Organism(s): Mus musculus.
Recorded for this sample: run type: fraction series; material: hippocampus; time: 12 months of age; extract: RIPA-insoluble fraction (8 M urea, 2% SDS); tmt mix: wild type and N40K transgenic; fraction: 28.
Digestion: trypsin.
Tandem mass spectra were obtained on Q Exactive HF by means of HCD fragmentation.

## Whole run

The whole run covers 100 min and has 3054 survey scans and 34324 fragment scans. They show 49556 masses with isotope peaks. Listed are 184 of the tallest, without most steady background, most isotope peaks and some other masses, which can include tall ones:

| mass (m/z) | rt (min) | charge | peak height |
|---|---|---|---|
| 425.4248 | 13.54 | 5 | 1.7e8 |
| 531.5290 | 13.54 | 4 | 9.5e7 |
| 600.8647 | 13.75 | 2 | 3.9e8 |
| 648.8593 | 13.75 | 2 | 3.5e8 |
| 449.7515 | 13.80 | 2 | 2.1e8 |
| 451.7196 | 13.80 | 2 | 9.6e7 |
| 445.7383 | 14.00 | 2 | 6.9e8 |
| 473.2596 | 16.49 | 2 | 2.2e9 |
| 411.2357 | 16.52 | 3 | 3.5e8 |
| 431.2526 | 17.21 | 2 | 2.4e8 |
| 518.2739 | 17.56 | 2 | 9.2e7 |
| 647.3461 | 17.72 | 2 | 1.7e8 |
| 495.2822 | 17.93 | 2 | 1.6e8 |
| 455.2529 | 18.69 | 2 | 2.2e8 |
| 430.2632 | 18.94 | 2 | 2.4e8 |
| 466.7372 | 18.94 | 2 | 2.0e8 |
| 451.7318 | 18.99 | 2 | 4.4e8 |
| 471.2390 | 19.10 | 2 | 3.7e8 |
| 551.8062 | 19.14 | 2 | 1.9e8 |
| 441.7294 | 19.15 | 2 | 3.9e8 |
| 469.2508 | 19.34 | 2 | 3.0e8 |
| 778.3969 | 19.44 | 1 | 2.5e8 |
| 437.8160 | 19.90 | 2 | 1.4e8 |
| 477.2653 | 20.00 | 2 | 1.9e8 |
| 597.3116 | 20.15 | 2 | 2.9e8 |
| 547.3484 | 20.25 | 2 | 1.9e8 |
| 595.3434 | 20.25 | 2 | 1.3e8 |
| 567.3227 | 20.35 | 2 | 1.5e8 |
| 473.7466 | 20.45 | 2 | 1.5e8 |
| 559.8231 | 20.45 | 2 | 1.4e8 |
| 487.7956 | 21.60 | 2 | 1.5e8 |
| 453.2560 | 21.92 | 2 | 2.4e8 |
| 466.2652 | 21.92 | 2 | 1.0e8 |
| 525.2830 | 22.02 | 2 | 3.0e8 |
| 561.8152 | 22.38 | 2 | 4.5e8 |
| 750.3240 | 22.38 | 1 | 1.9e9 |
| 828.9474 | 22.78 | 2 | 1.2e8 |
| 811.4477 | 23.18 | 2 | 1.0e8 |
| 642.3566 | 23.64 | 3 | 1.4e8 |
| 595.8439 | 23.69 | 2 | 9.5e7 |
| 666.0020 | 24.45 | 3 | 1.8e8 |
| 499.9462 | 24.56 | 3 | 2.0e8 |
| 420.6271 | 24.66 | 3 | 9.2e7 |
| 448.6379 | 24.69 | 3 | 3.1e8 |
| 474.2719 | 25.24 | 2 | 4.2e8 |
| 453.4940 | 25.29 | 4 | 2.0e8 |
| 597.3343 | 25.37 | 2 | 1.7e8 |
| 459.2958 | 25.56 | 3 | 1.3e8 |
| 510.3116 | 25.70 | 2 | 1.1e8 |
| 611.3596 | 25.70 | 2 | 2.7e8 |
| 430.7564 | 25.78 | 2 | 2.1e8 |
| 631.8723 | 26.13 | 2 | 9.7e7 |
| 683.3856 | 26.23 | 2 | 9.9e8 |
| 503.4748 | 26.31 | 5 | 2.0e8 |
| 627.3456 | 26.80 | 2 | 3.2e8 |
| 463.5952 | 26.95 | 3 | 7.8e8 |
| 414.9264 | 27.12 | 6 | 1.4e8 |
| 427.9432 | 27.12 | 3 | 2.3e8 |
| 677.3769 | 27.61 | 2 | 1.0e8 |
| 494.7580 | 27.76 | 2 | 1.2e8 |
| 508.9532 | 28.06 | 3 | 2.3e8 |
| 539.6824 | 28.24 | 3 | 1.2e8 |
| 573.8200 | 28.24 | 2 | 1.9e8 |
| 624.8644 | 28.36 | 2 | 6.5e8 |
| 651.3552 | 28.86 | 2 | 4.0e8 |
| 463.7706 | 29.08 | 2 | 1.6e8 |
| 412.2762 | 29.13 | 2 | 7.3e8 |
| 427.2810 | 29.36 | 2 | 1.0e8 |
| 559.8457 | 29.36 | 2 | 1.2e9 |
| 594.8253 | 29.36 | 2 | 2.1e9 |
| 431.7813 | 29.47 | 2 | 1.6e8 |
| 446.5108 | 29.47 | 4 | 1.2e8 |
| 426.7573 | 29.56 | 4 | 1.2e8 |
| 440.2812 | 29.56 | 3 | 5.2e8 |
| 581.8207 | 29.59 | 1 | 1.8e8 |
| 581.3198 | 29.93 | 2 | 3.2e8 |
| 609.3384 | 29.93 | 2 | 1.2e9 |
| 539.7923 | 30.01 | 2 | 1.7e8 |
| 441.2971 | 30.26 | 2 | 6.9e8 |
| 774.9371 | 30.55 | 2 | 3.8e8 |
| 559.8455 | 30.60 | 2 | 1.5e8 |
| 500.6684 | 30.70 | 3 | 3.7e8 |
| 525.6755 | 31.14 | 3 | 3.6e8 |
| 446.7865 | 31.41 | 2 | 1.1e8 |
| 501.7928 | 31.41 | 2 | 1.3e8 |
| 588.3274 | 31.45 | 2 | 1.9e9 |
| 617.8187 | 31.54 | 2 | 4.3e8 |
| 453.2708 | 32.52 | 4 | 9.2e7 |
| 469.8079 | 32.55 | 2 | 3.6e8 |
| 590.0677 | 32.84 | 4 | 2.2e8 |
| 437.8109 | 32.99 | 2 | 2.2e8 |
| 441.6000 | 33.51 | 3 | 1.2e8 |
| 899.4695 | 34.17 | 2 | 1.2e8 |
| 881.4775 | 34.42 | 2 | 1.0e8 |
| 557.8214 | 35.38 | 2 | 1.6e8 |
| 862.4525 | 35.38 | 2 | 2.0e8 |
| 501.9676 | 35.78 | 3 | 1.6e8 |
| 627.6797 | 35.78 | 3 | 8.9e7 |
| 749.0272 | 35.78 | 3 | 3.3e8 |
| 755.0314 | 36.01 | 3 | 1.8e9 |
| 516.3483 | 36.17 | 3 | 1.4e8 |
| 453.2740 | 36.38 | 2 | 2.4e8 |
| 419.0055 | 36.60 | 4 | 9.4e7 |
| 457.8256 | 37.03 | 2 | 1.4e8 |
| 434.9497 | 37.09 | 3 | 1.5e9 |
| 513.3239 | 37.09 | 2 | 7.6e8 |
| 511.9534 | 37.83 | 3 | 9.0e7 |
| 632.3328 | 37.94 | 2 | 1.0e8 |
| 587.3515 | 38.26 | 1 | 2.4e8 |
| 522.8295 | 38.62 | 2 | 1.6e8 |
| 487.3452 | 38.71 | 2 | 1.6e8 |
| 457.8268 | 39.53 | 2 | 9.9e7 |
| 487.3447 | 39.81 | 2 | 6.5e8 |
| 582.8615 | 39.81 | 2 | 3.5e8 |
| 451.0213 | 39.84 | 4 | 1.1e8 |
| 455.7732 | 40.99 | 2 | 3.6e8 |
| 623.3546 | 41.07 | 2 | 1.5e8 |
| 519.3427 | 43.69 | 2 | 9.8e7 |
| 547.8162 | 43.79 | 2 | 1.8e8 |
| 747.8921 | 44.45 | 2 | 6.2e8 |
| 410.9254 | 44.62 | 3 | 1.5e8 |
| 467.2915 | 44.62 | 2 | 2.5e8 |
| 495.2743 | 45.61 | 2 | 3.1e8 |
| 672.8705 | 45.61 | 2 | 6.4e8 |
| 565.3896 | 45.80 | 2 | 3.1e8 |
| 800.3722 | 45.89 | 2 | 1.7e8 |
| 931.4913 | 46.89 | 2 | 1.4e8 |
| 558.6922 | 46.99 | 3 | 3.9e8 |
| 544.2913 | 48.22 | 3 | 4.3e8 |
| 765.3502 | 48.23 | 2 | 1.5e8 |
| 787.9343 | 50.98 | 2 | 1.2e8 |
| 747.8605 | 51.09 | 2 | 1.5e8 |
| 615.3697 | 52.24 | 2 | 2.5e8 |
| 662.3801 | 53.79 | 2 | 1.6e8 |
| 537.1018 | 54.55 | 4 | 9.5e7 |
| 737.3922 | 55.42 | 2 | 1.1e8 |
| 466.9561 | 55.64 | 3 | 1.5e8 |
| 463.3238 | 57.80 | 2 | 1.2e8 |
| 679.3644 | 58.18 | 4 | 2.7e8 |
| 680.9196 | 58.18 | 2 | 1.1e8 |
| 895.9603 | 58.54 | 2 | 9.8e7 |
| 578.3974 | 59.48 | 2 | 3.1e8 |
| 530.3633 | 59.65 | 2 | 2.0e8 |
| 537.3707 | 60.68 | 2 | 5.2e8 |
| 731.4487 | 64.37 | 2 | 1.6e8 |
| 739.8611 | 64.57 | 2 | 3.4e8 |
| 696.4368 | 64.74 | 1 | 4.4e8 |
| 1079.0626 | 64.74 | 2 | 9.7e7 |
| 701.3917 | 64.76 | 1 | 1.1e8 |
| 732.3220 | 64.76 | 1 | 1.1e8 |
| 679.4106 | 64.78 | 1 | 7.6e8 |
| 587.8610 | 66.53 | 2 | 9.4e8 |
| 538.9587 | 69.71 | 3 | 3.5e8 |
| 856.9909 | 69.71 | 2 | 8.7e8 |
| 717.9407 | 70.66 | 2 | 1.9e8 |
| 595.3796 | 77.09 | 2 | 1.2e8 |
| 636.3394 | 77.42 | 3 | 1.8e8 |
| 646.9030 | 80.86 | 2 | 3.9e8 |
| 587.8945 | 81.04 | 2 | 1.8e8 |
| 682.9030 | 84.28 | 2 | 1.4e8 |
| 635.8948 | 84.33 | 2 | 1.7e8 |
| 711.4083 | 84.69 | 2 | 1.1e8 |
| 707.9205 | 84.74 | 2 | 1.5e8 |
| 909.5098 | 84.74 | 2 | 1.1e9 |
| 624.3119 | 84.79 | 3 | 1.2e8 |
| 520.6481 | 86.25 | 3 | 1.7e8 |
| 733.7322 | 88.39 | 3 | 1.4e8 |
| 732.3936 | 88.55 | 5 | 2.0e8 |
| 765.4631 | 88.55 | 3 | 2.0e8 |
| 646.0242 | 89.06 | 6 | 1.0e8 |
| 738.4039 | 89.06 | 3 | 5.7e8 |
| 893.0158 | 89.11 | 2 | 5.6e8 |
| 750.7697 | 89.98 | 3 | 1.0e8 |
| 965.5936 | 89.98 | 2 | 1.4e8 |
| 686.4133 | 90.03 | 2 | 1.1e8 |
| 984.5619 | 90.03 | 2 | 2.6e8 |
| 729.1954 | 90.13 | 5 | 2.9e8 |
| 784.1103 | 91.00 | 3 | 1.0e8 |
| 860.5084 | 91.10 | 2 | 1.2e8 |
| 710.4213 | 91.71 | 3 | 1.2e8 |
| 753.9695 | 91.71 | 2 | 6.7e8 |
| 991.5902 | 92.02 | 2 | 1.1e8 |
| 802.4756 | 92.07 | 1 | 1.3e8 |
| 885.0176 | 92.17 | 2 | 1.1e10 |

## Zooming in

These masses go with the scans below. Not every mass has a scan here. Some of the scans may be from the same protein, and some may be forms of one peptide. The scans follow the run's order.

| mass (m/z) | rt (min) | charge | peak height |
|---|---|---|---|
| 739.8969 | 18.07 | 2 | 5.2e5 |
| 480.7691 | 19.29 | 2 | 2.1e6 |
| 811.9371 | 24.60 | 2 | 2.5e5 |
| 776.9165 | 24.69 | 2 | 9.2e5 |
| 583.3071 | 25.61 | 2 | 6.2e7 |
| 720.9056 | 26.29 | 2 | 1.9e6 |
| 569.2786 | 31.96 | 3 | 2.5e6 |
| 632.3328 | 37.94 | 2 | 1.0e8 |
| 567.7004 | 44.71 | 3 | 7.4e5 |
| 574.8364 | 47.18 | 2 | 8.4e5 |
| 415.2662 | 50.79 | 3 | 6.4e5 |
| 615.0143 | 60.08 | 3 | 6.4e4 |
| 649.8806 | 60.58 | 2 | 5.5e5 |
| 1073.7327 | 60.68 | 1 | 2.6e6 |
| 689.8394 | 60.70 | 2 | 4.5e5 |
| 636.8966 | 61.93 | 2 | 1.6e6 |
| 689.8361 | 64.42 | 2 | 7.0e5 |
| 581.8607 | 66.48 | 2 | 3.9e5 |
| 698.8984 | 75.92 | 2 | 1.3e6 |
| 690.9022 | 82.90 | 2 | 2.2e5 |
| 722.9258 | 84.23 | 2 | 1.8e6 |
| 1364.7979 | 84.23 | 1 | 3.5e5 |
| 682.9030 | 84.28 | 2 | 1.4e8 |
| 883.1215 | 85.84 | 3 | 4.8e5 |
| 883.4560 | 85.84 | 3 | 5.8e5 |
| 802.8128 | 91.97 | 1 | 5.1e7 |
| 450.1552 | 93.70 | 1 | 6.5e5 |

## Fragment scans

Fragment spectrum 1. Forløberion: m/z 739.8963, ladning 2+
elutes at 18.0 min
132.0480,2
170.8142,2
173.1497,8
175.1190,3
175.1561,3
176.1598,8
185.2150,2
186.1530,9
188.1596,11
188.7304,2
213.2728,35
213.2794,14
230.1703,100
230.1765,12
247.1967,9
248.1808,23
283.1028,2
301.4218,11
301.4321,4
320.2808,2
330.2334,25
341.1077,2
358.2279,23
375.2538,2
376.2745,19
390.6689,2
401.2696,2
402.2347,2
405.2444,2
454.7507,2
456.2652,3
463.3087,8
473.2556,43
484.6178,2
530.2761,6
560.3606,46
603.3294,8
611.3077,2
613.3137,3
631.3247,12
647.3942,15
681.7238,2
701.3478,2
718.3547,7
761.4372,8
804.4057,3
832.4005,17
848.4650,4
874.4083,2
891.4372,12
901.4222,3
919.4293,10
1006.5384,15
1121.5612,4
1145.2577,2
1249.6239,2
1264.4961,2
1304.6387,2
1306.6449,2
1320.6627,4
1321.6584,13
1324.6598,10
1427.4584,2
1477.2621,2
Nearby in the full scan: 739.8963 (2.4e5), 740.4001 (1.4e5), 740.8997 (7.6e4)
Fragment ions:
376.27: y1+
463.31: y2+
560.36: y3+
647.39: y4+
761.44: y5+
848.47: y6+
1006.54: y8+
1121.56: y9+
358.23: b1+
473.26: b2+
530.28: b3+
631.32: b4+
718.35: b5+
832.40: b6+
919.43: b7+
613.31: b4-H2O+
901.42: b7-H2O+
330.23: a1+
603.33: a4+
804.41: a6+
891.44: a7+
230.17: whole tag
Interpretation: (+229.16)-QDGTSNSPSK(+229.16) [99%]
Protein: Zinc finger protein 800 (Znf800, Q0VEE6)

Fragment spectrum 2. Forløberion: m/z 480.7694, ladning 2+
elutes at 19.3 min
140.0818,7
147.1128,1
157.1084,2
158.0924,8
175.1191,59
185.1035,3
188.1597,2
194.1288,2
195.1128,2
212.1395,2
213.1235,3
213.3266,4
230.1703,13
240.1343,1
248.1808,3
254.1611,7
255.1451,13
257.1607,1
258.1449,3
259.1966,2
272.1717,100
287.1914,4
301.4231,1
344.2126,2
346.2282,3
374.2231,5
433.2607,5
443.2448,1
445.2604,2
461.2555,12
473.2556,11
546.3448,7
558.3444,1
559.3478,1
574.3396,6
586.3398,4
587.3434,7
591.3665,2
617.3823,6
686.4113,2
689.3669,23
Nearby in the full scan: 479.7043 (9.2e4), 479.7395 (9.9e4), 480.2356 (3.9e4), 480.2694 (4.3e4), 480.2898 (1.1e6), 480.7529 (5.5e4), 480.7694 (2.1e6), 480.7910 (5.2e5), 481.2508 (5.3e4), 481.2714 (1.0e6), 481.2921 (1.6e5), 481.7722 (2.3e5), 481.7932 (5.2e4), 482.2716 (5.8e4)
Fragment ions:
175.12: y1+
272.17: y2+
287.19: b1+
374.22: b2+
461.26: b3+
574.34: b4+
689.37: b5+
157.11: y1-H2O+
158.09: y1-NH3+
254.16: y2-H2O+
255.15: y2-NH3+
443.24: b3-H2O+
259.20: a1+
346.23: a2+
433.26: a3+
546.34: a4+
230.17: whole tag
Interpretation: (+229.16)-GSSLDPR [99%]
Protein: Protein flightless-1 homolog (Flii, Q9JJ28)

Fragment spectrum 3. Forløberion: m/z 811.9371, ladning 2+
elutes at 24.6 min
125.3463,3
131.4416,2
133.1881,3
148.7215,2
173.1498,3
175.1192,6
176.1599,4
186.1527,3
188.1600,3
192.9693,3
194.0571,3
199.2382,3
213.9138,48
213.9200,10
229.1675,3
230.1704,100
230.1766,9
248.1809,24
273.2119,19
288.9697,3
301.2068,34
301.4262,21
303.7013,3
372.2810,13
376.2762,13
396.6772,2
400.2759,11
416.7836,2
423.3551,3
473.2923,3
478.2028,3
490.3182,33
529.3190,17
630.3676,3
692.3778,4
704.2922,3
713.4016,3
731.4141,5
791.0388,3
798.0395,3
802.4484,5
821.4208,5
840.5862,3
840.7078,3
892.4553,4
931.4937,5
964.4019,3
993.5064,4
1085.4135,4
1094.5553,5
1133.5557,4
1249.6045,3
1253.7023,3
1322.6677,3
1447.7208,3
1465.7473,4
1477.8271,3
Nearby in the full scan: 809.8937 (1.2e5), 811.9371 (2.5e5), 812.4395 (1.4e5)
Fragment ions:
376.28: y1+
490.32: y2+
692.38: y4+
821.42: y5+
892.46: y6+
993.51: y7+
1094.56: y8+
1322.67: y10+
301.21: b1+
400.28: b2+
529.32: b3+
630.37: b4+
731.41: b5+
802.45: b6+
931.49: b7+
1133.56: b9+
473.29: y2-NH3+
713.40: b5-H2O+
273.21: a1+
372.28: a2+
230.17: whole tag
Interpretation: (+229.16)-AVETTAQ(+0.98)SDNK(+229.16) [99%]
Protein: V-type proton ATPase catalytic subunit A (Atp6v1a, P50516)

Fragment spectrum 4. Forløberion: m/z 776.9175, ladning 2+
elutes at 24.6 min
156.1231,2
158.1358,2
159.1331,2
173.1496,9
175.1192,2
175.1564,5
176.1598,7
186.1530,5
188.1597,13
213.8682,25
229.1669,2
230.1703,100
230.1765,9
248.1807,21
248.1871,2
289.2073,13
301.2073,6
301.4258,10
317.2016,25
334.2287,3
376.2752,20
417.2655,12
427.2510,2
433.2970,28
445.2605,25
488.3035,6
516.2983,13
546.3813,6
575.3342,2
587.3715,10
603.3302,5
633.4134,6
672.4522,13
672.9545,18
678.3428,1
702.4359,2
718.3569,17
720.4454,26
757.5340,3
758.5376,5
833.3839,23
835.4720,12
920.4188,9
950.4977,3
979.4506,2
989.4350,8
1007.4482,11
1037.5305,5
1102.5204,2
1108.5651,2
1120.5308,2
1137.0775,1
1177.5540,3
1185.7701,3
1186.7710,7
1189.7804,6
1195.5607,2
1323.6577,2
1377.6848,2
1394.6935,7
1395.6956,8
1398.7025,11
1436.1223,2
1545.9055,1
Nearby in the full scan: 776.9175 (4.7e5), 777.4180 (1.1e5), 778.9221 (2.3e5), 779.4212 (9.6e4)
Fragment ions:
376.28: y1+
433.30: y2+
546.38: y3+
633.41: y4+
720.45: y5+
835.47: y6+
950.50: y7+
1037.53: y8+
1108.57: y9+
317.20: b1+
445.26: b2+
516.30: b3+
603.33: b4+
718.36: b5+
833.38: b6+
920.42: b7+
1007.45: b8+
1120.53: b9+
1177.55: b10+
702.44: y5-H2O+
427.25: b2-H2O+
989.44: b8-H2O+
1102.52: b9-H2O+
289.21: a1+
417.27: a2+
488.30: a3+
575.33: a4+
979.45: a8+
230.17: whole tag
Interpretation: (+229.16)-SQASDDSSLGK(+229.16) [99%]
Protein: GATOR1 complex protein DEPDC5 (Depdc5, P61460)

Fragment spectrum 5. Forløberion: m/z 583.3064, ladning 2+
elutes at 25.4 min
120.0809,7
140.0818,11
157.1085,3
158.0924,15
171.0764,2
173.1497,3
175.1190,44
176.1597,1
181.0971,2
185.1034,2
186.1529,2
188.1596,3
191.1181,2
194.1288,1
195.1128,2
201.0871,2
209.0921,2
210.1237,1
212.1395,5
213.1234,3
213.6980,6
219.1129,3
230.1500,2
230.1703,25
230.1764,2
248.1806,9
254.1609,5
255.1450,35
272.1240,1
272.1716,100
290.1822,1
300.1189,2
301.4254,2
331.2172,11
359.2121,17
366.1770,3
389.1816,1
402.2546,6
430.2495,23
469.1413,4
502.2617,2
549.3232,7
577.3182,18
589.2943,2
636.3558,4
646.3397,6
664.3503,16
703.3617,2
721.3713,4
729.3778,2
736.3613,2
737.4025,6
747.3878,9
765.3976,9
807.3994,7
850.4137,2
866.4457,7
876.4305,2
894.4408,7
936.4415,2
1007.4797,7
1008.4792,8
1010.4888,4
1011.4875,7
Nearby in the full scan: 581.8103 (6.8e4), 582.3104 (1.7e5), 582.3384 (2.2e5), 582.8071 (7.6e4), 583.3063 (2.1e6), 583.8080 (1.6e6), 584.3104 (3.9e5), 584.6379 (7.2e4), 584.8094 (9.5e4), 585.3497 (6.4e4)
Fragment ions:
175.12: y1+
272.17: y2+
502.26: y4+
589.29: y5+
736.36: y6+
807.40: y7+
359.21: b1+
430.25: b2+
577.32: b3+
664.35: b4+
765.40: b5+
894.44: b6+
157.11: y1-H2O+
158.09: y1-NH3+
254.16: y2-H2O+
255.15: y2-NH3+
646.34: b4-H2O+
747.39: b5-H2O+
876.43: b6-H2O+
331.22: a1+
402.25: a2+
549.32: a3+
636.36: a4+
737.40: a5+
866.45: a6+
191.12: internal-AF-CO
219.11: internal-AF
120.08: F immonium
230.17: whole tag
Interpretation: (+229.16)-EAFSTEPR [99%]
Protein: Disks large-associated protein 3 (Dlgap3, Q6PFD5)

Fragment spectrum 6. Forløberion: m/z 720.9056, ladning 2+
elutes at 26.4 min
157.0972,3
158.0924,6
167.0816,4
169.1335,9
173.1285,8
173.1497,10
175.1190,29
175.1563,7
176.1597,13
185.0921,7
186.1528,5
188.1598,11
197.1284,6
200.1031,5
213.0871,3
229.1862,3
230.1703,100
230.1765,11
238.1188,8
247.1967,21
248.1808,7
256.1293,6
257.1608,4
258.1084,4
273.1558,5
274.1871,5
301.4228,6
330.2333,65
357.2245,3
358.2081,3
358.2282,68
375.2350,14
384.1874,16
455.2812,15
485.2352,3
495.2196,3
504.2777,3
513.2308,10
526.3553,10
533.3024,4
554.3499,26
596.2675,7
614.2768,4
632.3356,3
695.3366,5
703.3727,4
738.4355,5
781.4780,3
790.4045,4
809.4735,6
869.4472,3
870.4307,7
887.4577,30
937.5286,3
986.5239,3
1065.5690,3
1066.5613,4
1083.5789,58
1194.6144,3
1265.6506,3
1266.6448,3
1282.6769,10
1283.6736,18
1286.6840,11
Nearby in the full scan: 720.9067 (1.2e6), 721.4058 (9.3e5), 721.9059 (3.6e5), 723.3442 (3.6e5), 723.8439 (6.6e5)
Fragment ions:
175.12: y1+
274.19: y2+
375.24: y3+
504.28: y4+
632.34: y5+
703.37: y6+
790.40: y7+
887.46: y8+
986.52: y9+
1083.58: y10+
358.23: b1+
455.28: b2+
554.35: b3+
738.44: b5+
809.47: b6+
937.53: b7+
158.09: y1-NH3+
257.16: y2-NH3+
357.22: y3-H2O+
358.21: y3-NH3+
869.45: y8-H2O+
870.43: y8-NH3+
1065.57: y10-H2O+
330.23: a1+
526.36: a3+
781.48: a6+
157.10: internal-PS-CO
167.08: internal-PS-H2O
169.13: internal-PV-CO
185.09: internal-PS
197.13: internal-PV
200.10: internal-AQ
238.12: internal-PSA-H2O
256.13: internal-PSA
258.11: internal-QE
384.19: internal-PSAQ
513.23: internal-PSAQE
614.28: internal-PSAQET
230.17: whole tag
Interpretation: (+229.16)-QPVPSAQETVR [99%]
Protein: Palmitoyl thioesterase CPT1C (Cpt1c, Q8BGD5)

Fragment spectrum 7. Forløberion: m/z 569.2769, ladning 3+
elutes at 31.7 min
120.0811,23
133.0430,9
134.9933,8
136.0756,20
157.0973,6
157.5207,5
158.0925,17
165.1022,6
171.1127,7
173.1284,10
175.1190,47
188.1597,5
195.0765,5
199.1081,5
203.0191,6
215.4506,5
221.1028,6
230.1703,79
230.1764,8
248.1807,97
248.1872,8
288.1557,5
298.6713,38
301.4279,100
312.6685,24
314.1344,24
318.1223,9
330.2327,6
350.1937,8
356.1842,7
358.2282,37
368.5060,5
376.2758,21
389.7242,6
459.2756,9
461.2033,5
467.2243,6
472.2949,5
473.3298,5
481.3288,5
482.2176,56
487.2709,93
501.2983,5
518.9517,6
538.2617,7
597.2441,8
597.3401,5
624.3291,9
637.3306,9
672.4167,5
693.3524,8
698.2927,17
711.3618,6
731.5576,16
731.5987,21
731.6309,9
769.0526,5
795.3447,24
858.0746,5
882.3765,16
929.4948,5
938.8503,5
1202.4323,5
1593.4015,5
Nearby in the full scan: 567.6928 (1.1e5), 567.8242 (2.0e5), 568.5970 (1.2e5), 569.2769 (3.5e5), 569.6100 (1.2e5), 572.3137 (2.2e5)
Fragment ions:
175.12: y1+
482.22: y3+
597.24: y4+
698.29: y5+
795.34: y6+
882.38: y7+
358.23: b1+
487.27: b2+
624.33: b3+
312.67: b3++
711.36: b4+
356.18: b4++
158.09: y1-NH3+
318.12: y2-NH3+
693.35: b4-H2O+
330.23: a1+
459.28: a2+
288.16: internal-SIS
314.13: internal-PTD
461.20: internal-PTDF
467.22: internal-EHSI
120.08: F immonium
133.04: C(cam) immonium
230.17: whole tag
Interpretation: (+229.16)-QEHSISPTDFC(+57.02)R [99%]
Protein: Mitochondrial Rho GTPase 1 (Rhot1, Q8BG51)

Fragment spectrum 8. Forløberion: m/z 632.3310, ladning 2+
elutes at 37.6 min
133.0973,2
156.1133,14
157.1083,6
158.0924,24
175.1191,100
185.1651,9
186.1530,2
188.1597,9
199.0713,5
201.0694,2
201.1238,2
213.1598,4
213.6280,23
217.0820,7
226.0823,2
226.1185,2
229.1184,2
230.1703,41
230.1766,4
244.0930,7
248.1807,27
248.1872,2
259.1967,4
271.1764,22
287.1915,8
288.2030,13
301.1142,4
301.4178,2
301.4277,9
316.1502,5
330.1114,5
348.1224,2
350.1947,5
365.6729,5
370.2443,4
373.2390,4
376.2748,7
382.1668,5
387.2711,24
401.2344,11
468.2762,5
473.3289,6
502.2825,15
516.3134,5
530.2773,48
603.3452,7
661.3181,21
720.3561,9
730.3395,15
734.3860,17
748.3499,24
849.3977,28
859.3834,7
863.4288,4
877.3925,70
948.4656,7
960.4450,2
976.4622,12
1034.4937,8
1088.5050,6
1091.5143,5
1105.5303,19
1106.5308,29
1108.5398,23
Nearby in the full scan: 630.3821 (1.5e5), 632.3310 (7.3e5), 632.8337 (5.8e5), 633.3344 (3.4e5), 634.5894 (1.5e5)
Fragment ions:
175.12: y1+
288.20: y2+
387.27: y3+
516.31: y4+
603.35: y5+
734.39: y6+
863.43: y7+
287.19: b1+
401.23: b2+
530.28: b3+
661.32: b4+
748.35: b5+
877.39: b6+
976.46: b7+
157.11: y1-H2O+
158.09: y1-NH3+
271.18: y2-NH3+
370.24: y3-NH3+
960.45: y8-NH3+
730.34: b5-H2O+
859.38: b6-H2O+
259.20: a1+
373.24: a2+
502.28: a3+
720.36: a5+
849.40: a6+
948.47: a7+
185.17: internal-VL-CO
199.07: internal-SE-H2O
201.12: internal-EV-CO
213.16: internal-VL
217.08: internal-SE
226.08: internal-NE-H2O
229.12: internal-EV
244.09: internal-NE
316.15: internal-SEV
330.11: internal-EMS-H2O
348.12: internal-EMS
230.17: whole tag
Interpretation: (+229.16)-GNEMSEVLR [99%]
Protein: V-type proton ATPase catalytic subunit A (Atp6v1a, P50516)

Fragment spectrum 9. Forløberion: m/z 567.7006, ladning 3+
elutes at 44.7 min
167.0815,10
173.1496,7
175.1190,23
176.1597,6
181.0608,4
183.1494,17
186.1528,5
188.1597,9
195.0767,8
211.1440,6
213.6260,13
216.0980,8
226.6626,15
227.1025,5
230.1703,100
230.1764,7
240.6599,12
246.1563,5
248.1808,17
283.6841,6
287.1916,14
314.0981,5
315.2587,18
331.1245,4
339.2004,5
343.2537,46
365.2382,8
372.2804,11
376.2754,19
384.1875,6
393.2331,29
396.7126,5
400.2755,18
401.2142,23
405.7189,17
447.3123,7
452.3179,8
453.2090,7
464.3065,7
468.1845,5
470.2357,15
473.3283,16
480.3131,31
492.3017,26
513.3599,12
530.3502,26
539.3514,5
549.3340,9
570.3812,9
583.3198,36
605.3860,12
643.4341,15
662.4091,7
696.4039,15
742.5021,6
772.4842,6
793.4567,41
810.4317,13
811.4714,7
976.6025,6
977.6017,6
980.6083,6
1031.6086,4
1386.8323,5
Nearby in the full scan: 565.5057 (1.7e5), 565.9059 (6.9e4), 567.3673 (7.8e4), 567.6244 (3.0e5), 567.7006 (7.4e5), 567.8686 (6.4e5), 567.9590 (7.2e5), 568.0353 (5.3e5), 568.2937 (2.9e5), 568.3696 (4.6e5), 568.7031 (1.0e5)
Fragment ions:
376.28: y1+
447.31: y2+
287.19: b1+
400.28: b2+
513.36: b3+
570.38: b4+
372.28: a2+
230.17: whole tag
Interpretation: (+229.16)-GLLGPETK(+229.16)AK(+229.16) [90%]
Protein: Disks large-associated protein 3 (Dlgap3, Q6PFD5)

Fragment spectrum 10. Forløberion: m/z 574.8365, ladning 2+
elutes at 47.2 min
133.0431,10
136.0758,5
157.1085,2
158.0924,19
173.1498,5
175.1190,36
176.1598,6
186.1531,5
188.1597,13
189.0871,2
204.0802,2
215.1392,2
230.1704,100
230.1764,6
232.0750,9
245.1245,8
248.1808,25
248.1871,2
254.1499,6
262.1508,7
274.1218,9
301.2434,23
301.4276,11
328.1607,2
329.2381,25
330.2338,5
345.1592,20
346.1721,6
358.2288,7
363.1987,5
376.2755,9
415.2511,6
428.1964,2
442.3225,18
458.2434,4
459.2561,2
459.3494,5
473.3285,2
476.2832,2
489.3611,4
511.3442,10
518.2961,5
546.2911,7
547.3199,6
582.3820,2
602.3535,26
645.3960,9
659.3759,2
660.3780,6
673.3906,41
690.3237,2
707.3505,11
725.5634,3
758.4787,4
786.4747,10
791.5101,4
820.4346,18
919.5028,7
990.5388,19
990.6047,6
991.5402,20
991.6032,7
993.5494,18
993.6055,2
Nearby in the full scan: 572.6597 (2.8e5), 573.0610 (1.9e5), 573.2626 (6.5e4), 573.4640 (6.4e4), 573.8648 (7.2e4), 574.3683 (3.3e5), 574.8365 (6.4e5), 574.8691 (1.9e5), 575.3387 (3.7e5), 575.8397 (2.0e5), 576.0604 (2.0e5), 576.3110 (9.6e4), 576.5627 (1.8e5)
Fragment ions:
175.12: y1+
262.15: y2+
363.20: y3+
476.28: y4+
547.32: y5+
707.35: y6+
820.43: y7+
329.24: b1+
442.32: b2+
602.35: b3+
673.39: b4+
786.47: b5+
157.11: y1-H2O+
158.09: y1-NH3+
245.12: y2-NH3+
346.17: y3-NH3+
459.26: y4-NH3+
690.32: y6-NH3+
301.24: a1+
645.40: a4+
758.48: a5+
345.16: internal-IC(+57.02)A
458.24: internal-IC(+57.02)AL
133.04: C(cam) immonium
230.17: whole tag
Interpretation: (+229.16)-VIC(+57.02)ALTSR [99%]
Protein: Ral GTPase-activating protein subunit beta (Ralgapb, Q8BQZ4)

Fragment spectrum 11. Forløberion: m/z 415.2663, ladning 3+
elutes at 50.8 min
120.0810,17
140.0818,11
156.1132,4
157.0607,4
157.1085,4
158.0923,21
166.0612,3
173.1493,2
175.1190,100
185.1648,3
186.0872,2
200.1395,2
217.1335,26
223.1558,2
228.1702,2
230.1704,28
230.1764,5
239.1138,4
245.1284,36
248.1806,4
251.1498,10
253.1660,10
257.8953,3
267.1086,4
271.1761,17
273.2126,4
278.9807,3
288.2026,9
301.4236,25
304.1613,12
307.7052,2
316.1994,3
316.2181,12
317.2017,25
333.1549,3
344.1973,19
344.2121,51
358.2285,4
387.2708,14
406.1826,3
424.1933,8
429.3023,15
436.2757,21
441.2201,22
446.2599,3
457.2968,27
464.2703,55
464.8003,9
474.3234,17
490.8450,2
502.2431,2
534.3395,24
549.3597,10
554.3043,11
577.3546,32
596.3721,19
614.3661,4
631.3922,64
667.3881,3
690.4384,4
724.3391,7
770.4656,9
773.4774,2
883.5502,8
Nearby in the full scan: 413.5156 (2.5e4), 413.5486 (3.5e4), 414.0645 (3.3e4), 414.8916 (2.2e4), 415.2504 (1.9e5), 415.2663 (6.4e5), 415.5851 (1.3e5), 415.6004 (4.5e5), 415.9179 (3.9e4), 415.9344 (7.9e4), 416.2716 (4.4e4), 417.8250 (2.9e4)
Fragment ions:
175.12: y1+
288.20: y2+
387.27: y3+
534.34: y4+
631.39: y5+
316.20: y5++
344.21: b1+
457.30: b2+
157.11: y1-H2O+
158.09: y1-NH3+
271.18: y2-NH3+
614.37: y5-NH3+
770.47: y6-NH3+
883.55: y7-NH3+
596.37: b3-NH3+
316.22: a1+
429.30: a2+
217.13: internal-PF-CO
245.13: internal-PF
344.20: internal-PFV
120.08: F immonium
230.17: whole tag
Interpretation: (+229.16)-NLRPFVLR [99%]
Protein: Phospholipid scramblase 4 (Plscr4, P58196)
Further peaks fit a co-eluting peptide: (+229.16)-SFLLIHER (3+, m/z 415.25): y2+ 304.16, y3+ 441.22, b2+ 464.27, y4+ 554.30, b3+ 577.35, y5+ 667.39, b4+ 690.44

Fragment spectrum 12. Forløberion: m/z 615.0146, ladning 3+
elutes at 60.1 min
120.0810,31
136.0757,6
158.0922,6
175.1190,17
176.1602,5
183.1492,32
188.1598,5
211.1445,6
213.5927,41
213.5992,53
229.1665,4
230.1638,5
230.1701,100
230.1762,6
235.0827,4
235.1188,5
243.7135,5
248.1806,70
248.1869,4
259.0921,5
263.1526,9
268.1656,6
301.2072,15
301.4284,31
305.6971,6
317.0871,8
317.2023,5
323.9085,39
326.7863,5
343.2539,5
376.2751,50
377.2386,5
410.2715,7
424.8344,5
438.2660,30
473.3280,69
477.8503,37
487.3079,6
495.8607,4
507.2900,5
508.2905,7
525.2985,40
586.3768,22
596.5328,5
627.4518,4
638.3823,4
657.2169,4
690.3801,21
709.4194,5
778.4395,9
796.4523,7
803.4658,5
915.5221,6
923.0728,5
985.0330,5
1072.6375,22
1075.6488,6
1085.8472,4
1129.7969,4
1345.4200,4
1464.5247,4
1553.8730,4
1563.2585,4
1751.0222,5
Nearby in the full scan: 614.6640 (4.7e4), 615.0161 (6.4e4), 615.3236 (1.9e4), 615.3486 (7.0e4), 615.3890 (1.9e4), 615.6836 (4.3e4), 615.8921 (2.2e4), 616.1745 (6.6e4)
Fragment ions:
376.28: y1+
473.33: y2+
690.38: y4+
803.47: y5+
301.21: b1+
438.27: b2+
525.30: b3+
263.15: b3++
638.38: b4+
709.42: b5+
796.45: b6+
507.29: b3-H2O+
778.44: b6-H2O+
410.27: a2+
268.17: internal-PLG
120.08: F immonium
230.17: whole tag
Interpretation: (+229.16)-AHSIASFPLGC(+57.02)PK(+229.16) [99%]
Protein: Rho guanine nucleotide exchange factor 4 (Arhgef4, E9PYK8)

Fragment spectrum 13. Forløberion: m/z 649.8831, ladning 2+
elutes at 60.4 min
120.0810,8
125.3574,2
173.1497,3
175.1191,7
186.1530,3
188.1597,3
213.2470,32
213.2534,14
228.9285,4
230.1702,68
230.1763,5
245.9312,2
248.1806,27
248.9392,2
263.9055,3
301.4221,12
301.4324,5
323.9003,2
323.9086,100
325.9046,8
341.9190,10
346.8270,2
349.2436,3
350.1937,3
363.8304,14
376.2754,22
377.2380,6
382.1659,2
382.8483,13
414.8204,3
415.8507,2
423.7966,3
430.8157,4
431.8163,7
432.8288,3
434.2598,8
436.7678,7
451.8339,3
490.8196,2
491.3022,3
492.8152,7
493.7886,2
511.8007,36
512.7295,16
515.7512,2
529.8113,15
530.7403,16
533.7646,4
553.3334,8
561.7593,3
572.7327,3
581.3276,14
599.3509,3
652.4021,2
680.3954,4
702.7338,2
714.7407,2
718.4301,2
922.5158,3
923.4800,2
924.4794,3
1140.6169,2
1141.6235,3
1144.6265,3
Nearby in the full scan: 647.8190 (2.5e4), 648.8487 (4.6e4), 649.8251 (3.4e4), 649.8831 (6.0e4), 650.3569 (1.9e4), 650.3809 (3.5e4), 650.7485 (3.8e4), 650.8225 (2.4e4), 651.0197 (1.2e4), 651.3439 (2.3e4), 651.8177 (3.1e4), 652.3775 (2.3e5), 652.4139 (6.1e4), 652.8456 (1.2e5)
Fragment ions:
376.28: y1+
491.30: y2+
718.43: y4+
922.52: y6+
377.24: b1+
434.26: b2+
581.33: b3+
680.40: b4+
923.48: b6+
349.24: a1+
553.33: a3+
652.40: a4+
120.08: F immonium
230.17: whole tag
Interpretation: (+229.16)-FGFVQDK(+229.16) [90%]
Protein: GATOR1 complex protein DEPDC5 (Depdc5, P61460)

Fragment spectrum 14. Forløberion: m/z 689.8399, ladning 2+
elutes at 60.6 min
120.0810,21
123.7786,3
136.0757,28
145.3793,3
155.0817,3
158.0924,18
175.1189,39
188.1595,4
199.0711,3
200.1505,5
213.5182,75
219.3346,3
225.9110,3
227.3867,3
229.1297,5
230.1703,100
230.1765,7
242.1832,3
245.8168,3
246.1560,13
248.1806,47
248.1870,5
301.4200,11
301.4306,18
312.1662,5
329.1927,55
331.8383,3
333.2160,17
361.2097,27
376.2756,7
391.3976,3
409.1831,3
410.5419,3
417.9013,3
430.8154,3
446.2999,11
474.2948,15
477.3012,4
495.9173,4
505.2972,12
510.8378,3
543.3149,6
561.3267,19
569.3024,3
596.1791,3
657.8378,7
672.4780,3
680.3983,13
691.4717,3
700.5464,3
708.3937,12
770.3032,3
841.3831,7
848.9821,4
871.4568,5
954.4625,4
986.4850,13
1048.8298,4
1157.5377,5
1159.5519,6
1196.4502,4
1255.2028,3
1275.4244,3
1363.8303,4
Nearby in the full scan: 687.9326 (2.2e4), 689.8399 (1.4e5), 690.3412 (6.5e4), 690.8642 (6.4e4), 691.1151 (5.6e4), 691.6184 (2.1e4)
Fragment ions:
175.12: y1+
246.16: y2+
361.21: b1+
474.29: b2+
561.33: b3+
708.39: b4+
871.46: b5+
986.49: b6+
158.09: y1-NH3+
229.13: y2-NH3+
329.19: y3-CH4SO+
841.38: y7-CH4SO+
954.46: y8-CH4SO+
543.31: b3-H2O+
333.22: a1+
446.30: a2+
680.40: a4+
657.84: prec-CH4SO++
120.08: F immonium
136.08: Y immonium
230.17: whole tag
Interpretation: (+229.16)-MISFYDM(+15.99)AR [99%]
Protein: V-type proton ATPase catalytic subunit A (Atp6v1a, P50516)

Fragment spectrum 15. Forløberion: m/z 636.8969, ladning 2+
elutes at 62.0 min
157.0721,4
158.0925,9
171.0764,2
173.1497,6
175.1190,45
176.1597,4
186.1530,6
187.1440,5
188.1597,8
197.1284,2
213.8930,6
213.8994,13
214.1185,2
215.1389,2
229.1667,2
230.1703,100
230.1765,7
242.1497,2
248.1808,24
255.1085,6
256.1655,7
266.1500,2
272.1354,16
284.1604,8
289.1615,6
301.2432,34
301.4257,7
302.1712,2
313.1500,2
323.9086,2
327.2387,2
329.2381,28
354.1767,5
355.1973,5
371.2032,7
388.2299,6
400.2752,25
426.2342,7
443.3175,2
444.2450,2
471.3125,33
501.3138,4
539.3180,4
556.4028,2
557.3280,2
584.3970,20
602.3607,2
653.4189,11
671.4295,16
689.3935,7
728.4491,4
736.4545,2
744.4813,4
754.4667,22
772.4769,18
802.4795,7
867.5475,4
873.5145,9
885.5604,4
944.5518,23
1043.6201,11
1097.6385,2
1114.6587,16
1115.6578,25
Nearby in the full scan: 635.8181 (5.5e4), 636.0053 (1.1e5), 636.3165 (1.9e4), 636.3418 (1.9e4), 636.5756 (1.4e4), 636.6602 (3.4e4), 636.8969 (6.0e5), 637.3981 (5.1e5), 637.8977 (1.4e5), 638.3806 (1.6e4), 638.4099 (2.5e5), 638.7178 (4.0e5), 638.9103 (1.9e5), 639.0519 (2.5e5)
Fragment ions:
175.12: y1+
289.16: y2+
388.23: y3+
501.31: y4+
602.36: y5+
689.39: y6+
802.48: y7+
873.51: y8+
944.55: y9+
329.24: b1+
400.28: b2+
471.31: b3+
584.40: b4+
671.43: b5+
772.48: b6+
885.56: b7+
158.09: y1-NH3+
272.14: y2-NH3+
371.20: y3-NH3+
653.42: b5-H2O+
754.47: b6-H2O+
867.55: b7-H2O+
301.24: a1+
443.32: a3+
556.40: a4+
744.48: a6+
187.14: internal-TI-CO
197.13: internal-TI-H2O
214.12: internal-VN
215.14: internal-TI
256.17: internal-AAI
284.16: internal-IST-H2O
302.17: internal-IST
230.17: whole tag
Interpretation: (+229.16)-VAAISTIVNR [99%]
Protein: Calcium-independent phospholipase A2-gamma (Pnpla8, Q8K1N1)

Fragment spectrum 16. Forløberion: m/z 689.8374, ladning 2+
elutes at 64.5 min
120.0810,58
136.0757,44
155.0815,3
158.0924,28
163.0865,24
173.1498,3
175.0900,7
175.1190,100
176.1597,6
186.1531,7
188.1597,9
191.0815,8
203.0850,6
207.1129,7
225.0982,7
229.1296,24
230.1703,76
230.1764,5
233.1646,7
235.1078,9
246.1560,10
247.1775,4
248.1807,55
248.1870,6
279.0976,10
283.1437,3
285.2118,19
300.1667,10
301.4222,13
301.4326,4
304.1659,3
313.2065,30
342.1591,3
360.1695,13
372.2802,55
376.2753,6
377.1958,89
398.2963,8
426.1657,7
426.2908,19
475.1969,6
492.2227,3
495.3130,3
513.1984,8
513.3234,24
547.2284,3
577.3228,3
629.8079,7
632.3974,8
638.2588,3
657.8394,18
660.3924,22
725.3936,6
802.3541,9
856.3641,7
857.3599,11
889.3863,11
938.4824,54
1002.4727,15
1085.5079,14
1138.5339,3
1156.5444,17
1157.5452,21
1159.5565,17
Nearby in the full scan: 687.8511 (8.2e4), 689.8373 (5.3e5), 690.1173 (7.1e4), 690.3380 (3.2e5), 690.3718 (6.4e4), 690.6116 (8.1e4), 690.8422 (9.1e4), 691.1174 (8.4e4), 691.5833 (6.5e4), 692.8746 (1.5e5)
Fragment ions:
175.12: y1+
246.16: y2+
377.20: y3+
492.22: y4+
802.35: y6+
889.39: y7+
577.32: b3+
1002.47: b6+
158.09: y1-NH3+
229.13: y2-NH3+
360.17: y3-NH3+
475.20: y4-NH3+
638.26: y5-NH3+
426.29: b2-CH4SO+
513.32: b3-CH4SO+
660.39: b4-CH4SO+
938.48: b6-CH4SO+
657.84: prec-CH4SO++
426.17: internal-FYD
513.20: internal-SFYD
120.08: F immonium
136.08: Y immonium
230.17: whole tag
Interpretation: (+229.16)-M(+15.99)ISFYDMAR [99%]
Protein: V-type proton ATPase catalytic subunit A (Atp6v1a, P50516)

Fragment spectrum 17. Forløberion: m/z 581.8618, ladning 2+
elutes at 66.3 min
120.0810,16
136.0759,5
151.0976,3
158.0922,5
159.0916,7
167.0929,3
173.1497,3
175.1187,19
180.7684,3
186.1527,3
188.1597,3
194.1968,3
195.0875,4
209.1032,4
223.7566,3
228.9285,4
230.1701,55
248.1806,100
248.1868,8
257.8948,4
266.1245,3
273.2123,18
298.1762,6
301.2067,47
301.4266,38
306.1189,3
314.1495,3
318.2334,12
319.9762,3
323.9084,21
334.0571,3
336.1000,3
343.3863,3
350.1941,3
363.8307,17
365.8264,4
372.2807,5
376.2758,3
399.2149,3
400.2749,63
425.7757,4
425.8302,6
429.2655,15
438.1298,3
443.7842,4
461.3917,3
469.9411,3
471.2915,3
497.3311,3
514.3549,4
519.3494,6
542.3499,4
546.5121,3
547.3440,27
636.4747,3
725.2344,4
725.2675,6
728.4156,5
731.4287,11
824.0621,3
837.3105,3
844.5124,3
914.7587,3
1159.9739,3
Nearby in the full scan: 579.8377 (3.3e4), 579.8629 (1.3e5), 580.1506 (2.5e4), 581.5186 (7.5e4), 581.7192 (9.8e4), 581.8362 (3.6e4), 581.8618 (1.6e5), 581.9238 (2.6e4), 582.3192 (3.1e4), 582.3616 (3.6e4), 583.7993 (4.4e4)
Fragment ions: none made
Interpretation: unidentified

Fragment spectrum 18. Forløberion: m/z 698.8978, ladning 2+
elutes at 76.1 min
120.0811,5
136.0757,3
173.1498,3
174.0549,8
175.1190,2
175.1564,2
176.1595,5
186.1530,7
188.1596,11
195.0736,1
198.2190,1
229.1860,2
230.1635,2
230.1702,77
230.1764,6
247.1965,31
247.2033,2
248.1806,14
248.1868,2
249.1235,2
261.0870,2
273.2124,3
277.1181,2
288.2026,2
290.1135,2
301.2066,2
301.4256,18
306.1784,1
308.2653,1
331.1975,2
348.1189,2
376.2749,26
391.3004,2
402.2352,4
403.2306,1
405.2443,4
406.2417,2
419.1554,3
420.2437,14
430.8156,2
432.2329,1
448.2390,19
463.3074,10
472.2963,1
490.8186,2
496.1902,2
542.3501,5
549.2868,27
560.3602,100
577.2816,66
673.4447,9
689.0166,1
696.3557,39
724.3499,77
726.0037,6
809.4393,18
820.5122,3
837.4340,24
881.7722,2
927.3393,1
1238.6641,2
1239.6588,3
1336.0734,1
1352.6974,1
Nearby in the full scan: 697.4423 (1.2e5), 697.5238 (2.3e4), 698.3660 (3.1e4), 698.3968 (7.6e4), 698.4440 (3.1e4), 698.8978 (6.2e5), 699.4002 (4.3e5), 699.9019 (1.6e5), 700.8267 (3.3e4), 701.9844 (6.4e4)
Fragment ions:
376.27: y1+
463.31: y2+
560.36: y3+
673.44: y4+
820.51: y5+
448.24: b1+
577.28: b2+
724.35: b3+
837.43: b4+
542.35: y3-H2O+
420.24: a1+
549.29: a2+
696.36: a3+
809.44: a4+
249.12: internal-EF-CO
277.12: internal-EF
120.08: F immonium
230.17: whole tag
Interpretation: (+229.16)-W(+31.99)EFIPSK(+229.16) [90%]
Protein: V-type proton ATPase catalytic subunit A (Atp6v1a, P50516)

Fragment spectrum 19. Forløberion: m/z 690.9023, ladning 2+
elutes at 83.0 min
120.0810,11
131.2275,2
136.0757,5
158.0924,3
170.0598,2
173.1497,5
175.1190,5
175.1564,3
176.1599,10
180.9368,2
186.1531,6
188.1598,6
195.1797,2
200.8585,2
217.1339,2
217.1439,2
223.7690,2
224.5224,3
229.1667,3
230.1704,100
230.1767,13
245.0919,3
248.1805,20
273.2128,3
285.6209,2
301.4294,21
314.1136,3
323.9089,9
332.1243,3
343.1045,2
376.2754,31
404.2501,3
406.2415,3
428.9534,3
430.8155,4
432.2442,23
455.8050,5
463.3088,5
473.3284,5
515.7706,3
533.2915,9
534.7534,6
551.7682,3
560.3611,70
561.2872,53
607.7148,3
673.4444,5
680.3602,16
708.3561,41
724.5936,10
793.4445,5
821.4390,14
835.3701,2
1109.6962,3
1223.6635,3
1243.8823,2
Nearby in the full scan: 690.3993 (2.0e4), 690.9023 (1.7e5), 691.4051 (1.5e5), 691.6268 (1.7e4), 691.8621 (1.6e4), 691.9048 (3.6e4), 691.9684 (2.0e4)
Compared with scan 18, this peptide measures about 15.99 Da lighter. Shared peaks include that scan's y1+, y2+, y3+ and y4+. Shifted by that mass: scan 18's b1+ to 432.24, b2+ to 561.29, b3+ to 708.36, b4+ to 821.44.
Fragment ions:
376.28: y1+
463.31: y2+
560.36: y3+
673.44: y4+
432.24: b1+
561.29: b2+
708.36: b3+
821.44: b4+
404.25: a1+
533.29: a2+
680.36: a3+
793.44: a4+
120.08: F immonium
230.17: whole tag
Interpretation: (+229.16)-W(+15.99)EFIPSK(+229.16) [90%]
Protein: V-type proton ATPase catalytic subunit A (Atp6v1a, P50516)

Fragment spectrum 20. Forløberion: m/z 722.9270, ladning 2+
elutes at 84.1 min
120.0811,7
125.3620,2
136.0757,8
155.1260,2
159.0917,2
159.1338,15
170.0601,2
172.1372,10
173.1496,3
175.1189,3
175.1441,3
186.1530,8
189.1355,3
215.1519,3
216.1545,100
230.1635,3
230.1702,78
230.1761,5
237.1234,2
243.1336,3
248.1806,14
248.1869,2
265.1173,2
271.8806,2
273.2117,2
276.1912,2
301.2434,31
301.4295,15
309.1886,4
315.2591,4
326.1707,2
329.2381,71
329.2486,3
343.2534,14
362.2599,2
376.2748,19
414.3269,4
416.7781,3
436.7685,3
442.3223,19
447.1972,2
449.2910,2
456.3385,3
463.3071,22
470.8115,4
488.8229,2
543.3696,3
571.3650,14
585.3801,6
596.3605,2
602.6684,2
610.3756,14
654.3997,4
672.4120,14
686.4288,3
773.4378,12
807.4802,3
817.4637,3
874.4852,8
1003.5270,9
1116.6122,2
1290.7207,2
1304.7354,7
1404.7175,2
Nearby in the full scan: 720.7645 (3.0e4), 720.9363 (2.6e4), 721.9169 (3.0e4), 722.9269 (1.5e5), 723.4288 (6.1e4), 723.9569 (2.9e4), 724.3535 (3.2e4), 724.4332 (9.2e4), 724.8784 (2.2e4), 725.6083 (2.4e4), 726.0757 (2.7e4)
Fragment ions:
376.27: y1+
874.49: y4+
1003.53: y5+
1116.61: y6+
329.24: b1+
442.32: b2+
571.37: b3+
301.24: a1+
414.33: a2+
543.37: a3+
136.08: Y immonium
230.17: whole tag
Interpretation: (+229.16)-VLEVY(+79.97)RK(+229.16) [90%]
Protein: Cilia- and flagella-associated protein 100 (Cfap100, Q80VN0)

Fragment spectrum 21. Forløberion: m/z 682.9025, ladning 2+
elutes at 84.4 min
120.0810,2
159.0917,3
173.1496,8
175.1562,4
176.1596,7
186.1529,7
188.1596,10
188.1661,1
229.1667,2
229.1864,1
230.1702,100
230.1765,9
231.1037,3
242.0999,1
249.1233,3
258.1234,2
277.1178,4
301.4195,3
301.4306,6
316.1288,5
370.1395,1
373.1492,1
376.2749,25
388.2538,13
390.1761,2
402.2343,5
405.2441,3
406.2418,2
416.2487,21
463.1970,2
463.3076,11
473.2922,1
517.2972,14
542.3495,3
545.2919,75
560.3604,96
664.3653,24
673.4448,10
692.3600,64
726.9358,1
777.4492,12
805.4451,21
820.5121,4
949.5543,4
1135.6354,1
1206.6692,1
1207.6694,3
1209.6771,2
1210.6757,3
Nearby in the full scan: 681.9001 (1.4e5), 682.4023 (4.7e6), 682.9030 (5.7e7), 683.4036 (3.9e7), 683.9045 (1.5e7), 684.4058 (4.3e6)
Against scan 19, this peptide measures about 16.00 Da lighter. The peaks in common include scan 19's y1+, y2+, y3+ and y4+. Moved by the same mass: that scan's b1+ to 416.25, b2+ to 545.29, b3+ to 692.36, b4+ to 805.45.
Fragment ions:
376.27: y1+
463.31: y2+
560.36: y3+
673.44: y4+
820.51: y5+
949.55: y6+
416.25: b1+
545.29: b2+
692.36: b3+
805.45: b4+
542.35: y3-H2O+
388.25: a1+
517.30: a2+
664.37: a3+
777.45: a4+
249.12: internal-EF-CO
277.12: internal-EF
120.08: F immonium
159.09: W immonium
230.17: whole tag
Interpretation: (+229.16)-WEFIPSK(+229.16) [99%]
Protein: V-type proton ATPase catalytic subunit A (Atp6v1a, P50516)

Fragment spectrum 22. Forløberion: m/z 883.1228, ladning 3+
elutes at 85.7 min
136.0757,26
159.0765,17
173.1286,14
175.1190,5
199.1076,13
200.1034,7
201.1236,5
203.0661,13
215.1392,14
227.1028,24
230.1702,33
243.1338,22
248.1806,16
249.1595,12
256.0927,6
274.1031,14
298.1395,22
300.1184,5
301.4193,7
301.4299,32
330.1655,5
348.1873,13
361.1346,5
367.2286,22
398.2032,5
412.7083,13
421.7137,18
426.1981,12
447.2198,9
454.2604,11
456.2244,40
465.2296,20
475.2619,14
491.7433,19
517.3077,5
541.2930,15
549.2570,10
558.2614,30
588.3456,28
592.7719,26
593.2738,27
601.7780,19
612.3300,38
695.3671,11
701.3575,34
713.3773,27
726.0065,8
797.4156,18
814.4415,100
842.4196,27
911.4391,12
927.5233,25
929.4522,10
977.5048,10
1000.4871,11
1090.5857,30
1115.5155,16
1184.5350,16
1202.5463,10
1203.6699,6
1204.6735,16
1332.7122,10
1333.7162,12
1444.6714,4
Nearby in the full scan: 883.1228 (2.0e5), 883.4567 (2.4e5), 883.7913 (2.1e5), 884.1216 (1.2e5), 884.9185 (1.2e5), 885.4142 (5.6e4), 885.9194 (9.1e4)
Fragment ions:
517.31: y4+
588.35: y5+
814.44: y7+
927.52: y8+
1090.59: y9+
1203.67: y10+
1332.71: y11+
367.23: b1+
454.26: b2+
541.29: b3+
612.33: b4+
713.38: b5+
842.42: b6+
421.71: b6++
929.45: b7+
465.23: b7++
1000.49: b8+
1115.52: b9+
558.26: b9++
1202.55: b10+
601.78: b10++
1444.67: b12+
797.42: y7-NH3+
695.37: b5-H2O+
348.19: b5-H2O++
412.71: b6-H2O++
911.44: b7-H2O+
456.22: b7-H2O++
491.74: b8-H2O++
549.26: b9-H2O++
1184.54: b10-H2O+
592.77: b10-H2O++
159.08: internal-SA
173.13: internal-SI-CO
199.11: internal-PE-CO
200.10: internal-AQ
201.12: internal-SI
203.07: internal-DS
215.14: internal-IE-CO
227.10: internal-PE
243.13: internal-IE
256.09: internal-SAD-H2O
274.10: internal-SAD
298.14: internal-PEA
330.17: internal-SIE
361.13: internal-SADS
426.20: internal-PEAQ
136.08: Y immonium
230.17: whole tag
593.27: b10-H2O++ 13C
1333.72: y11+ 13C
Interpretation: (+229.16)-HSSATESADSIEIYIPEAQTRL [99%]
Protein: Disks large-associated protein 3 (Dlgap3, Q6PFD5)

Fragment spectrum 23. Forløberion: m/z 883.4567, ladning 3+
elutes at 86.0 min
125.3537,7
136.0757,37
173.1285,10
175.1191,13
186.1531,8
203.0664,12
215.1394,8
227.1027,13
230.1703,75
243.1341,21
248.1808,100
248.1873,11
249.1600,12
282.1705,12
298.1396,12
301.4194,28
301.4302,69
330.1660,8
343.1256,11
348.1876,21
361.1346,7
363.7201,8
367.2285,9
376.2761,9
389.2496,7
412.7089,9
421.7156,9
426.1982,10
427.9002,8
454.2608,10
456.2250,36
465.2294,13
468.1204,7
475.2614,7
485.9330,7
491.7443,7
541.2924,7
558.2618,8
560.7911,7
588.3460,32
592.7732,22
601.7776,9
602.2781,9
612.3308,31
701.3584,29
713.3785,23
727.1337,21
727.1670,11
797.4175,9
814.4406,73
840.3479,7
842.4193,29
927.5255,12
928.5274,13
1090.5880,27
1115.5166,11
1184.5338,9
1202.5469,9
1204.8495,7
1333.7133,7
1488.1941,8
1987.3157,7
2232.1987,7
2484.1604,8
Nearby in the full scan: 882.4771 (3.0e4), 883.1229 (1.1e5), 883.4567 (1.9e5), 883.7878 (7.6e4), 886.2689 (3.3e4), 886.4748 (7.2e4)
Fragment ions:
389.25: y3+
588.35: y5+
814.44: y7+
927.53: y8+
1090.59: y9+
367.23: b1+
454.26: b2+
541.29: b3+
612.33: b4+
713.38: b5+
842.42: b6+
421.72: b6++
465.23: b7++
1115.52: b9+
558.26: b9++
1202.55: b10+
601.78: b10++
797.42: y7-NH3+
348.19: b5-H2O++
412.71: b6-H2O++
456.23: b7-H2O++
491.74: b8-H2O++
1184.53: b10-H2O+
592.77: b10-H2O++
203.07: internal-DS
215.14: internal-IE-CO
227.10: internal-PE
243.13: internal-IE
298.14: internal-PEA
330.17: internal-SIE
361.13: internal-SADS
426.20: internal-PEAQ
136.08: Y immonium
230.17: whole tag
602.28: b10++ 13C
928.53: y8+ 13C
Interpretation: (+229.16)-HSSATESADSIEIYIPEAQTRL at M+1 [99%]
Protein: Disks large-associated protein 3 (Dlgap3, Q6PFD5)

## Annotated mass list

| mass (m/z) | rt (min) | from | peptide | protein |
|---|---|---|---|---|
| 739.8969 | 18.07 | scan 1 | (+229.16)-QDGTSNSPSK(+229.16) | Znf800 |
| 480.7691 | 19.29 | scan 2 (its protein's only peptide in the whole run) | (+229.16)-GSSLDPR | Flii (rests on one peptide) |
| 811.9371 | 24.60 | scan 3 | (+229.16)-AVETTAQ(+0.98)SDNK(+229.16) | Atp6v1a |
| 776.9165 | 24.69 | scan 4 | (+229.16)-SQASDDSSLGK(+229.16) | Depdc5 |
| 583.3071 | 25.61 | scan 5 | (+229.16)-EAFSTEPR | Dlgap3 |
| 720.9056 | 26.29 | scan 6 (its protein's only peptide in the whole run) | (+229.16)-QPVPSAQETVR | Cpt1c (rests on one peptide) |
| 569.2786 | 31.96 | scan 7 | (+229.16)-QEHSISPTDFC(+57.02)R | Rhot1 |
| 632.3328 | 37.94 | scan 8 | (+229.16)-GNEMSEVLR | Atp6v1a |
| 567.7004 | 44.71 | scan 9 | (+229.16)-GLLGPETK(+229.16)AK(+229.16) | Dlgap3 |
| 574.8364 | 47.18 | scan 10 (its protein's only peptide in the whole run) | (+229.16)-VIC(+57.02)ALTSR | Ralgapb (rests on one peptide) |
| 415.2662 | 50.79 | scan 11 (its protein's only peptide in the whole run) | (+229.16)-NLRPFVLR | Plscr4 (rests on one peptide) |
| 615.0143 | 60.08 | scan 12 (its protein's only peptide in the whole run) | (+229.16)-AHSIASFPLGC(+57.02)PK(+229.16) | Arhgef4 (rests on one peptide) |
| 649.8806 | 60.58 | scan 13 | (+229.16)-FGFVQDK(+229.16) | Depdc5 |
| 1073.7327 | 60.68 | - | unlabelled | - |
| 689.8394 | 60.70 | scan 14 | (+229.16)-MISFYDM(+15.99)AR | Atp6v1a |
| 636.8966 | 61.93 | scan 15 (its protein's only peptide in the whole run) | (+229.16)-VAAISTIVNR | Pnpla8 (rests on one peptide) |
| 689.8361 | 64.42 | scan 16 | (+229.16)-M(+15.99)ISFYDMAR | Atp6v1a |
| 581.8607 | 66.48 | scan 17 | unlabelled | - |
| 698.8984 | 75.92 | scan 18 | (+229.16)-W(+31.99)EFIPSK(+229.16) | Atp6v1a |
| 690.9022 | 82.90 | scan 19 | (+229.16)-W(+15.99)EFIPSK(+229.16) | Atp6v1a |
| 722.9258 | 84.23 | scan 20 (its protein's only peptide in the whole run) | (+229.16)-VLEVY(+79.97)RK(+229.16) | Cfap100 (rests on one peptide) |
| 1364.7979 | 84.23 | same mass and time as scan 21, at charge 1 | (+229.16)-WEFIPSK(+229.16) | Atp6v1a |
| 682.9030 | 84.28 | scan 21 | (+229.16)-WEFIPSK(+229.16) | Atp6v1a |
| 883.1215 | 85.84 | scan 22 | (+229.16)-HSSATESADSIEIYIPEAQTRL | Dlgap3 |
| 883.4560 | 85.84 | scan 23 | (+229.16)-HSSATESADSIEIYIPEAQTRL at M+1 | Dlgap3 |
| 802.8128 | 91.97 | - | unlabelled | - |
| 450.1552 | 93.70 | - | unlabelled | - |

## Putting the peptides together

- Scans 3, 8, 14, 16, 18, 19 and 21: 4 peptides of V-type proton ATPase catalytic subunit A (Atp6v1a, P50516). These scans cover residues 133-139, 281-289, 544-552 and 554-564 of its 617 residues.
- Scans 4 and 13: 2 peptides of GATOR1 complex protein DEPDC5 (Depdc5, P61460). These scans cover residues 518-528 and 1468-1474 of its 1591 residues.
- Scans 5, 9, 22 and 23: 3 peptides of Disks large-associated protein 3 (Dlgap3, Q6PFD5). These scans cover residues 39-46, 350-359 and 956-977 of its 977 residues.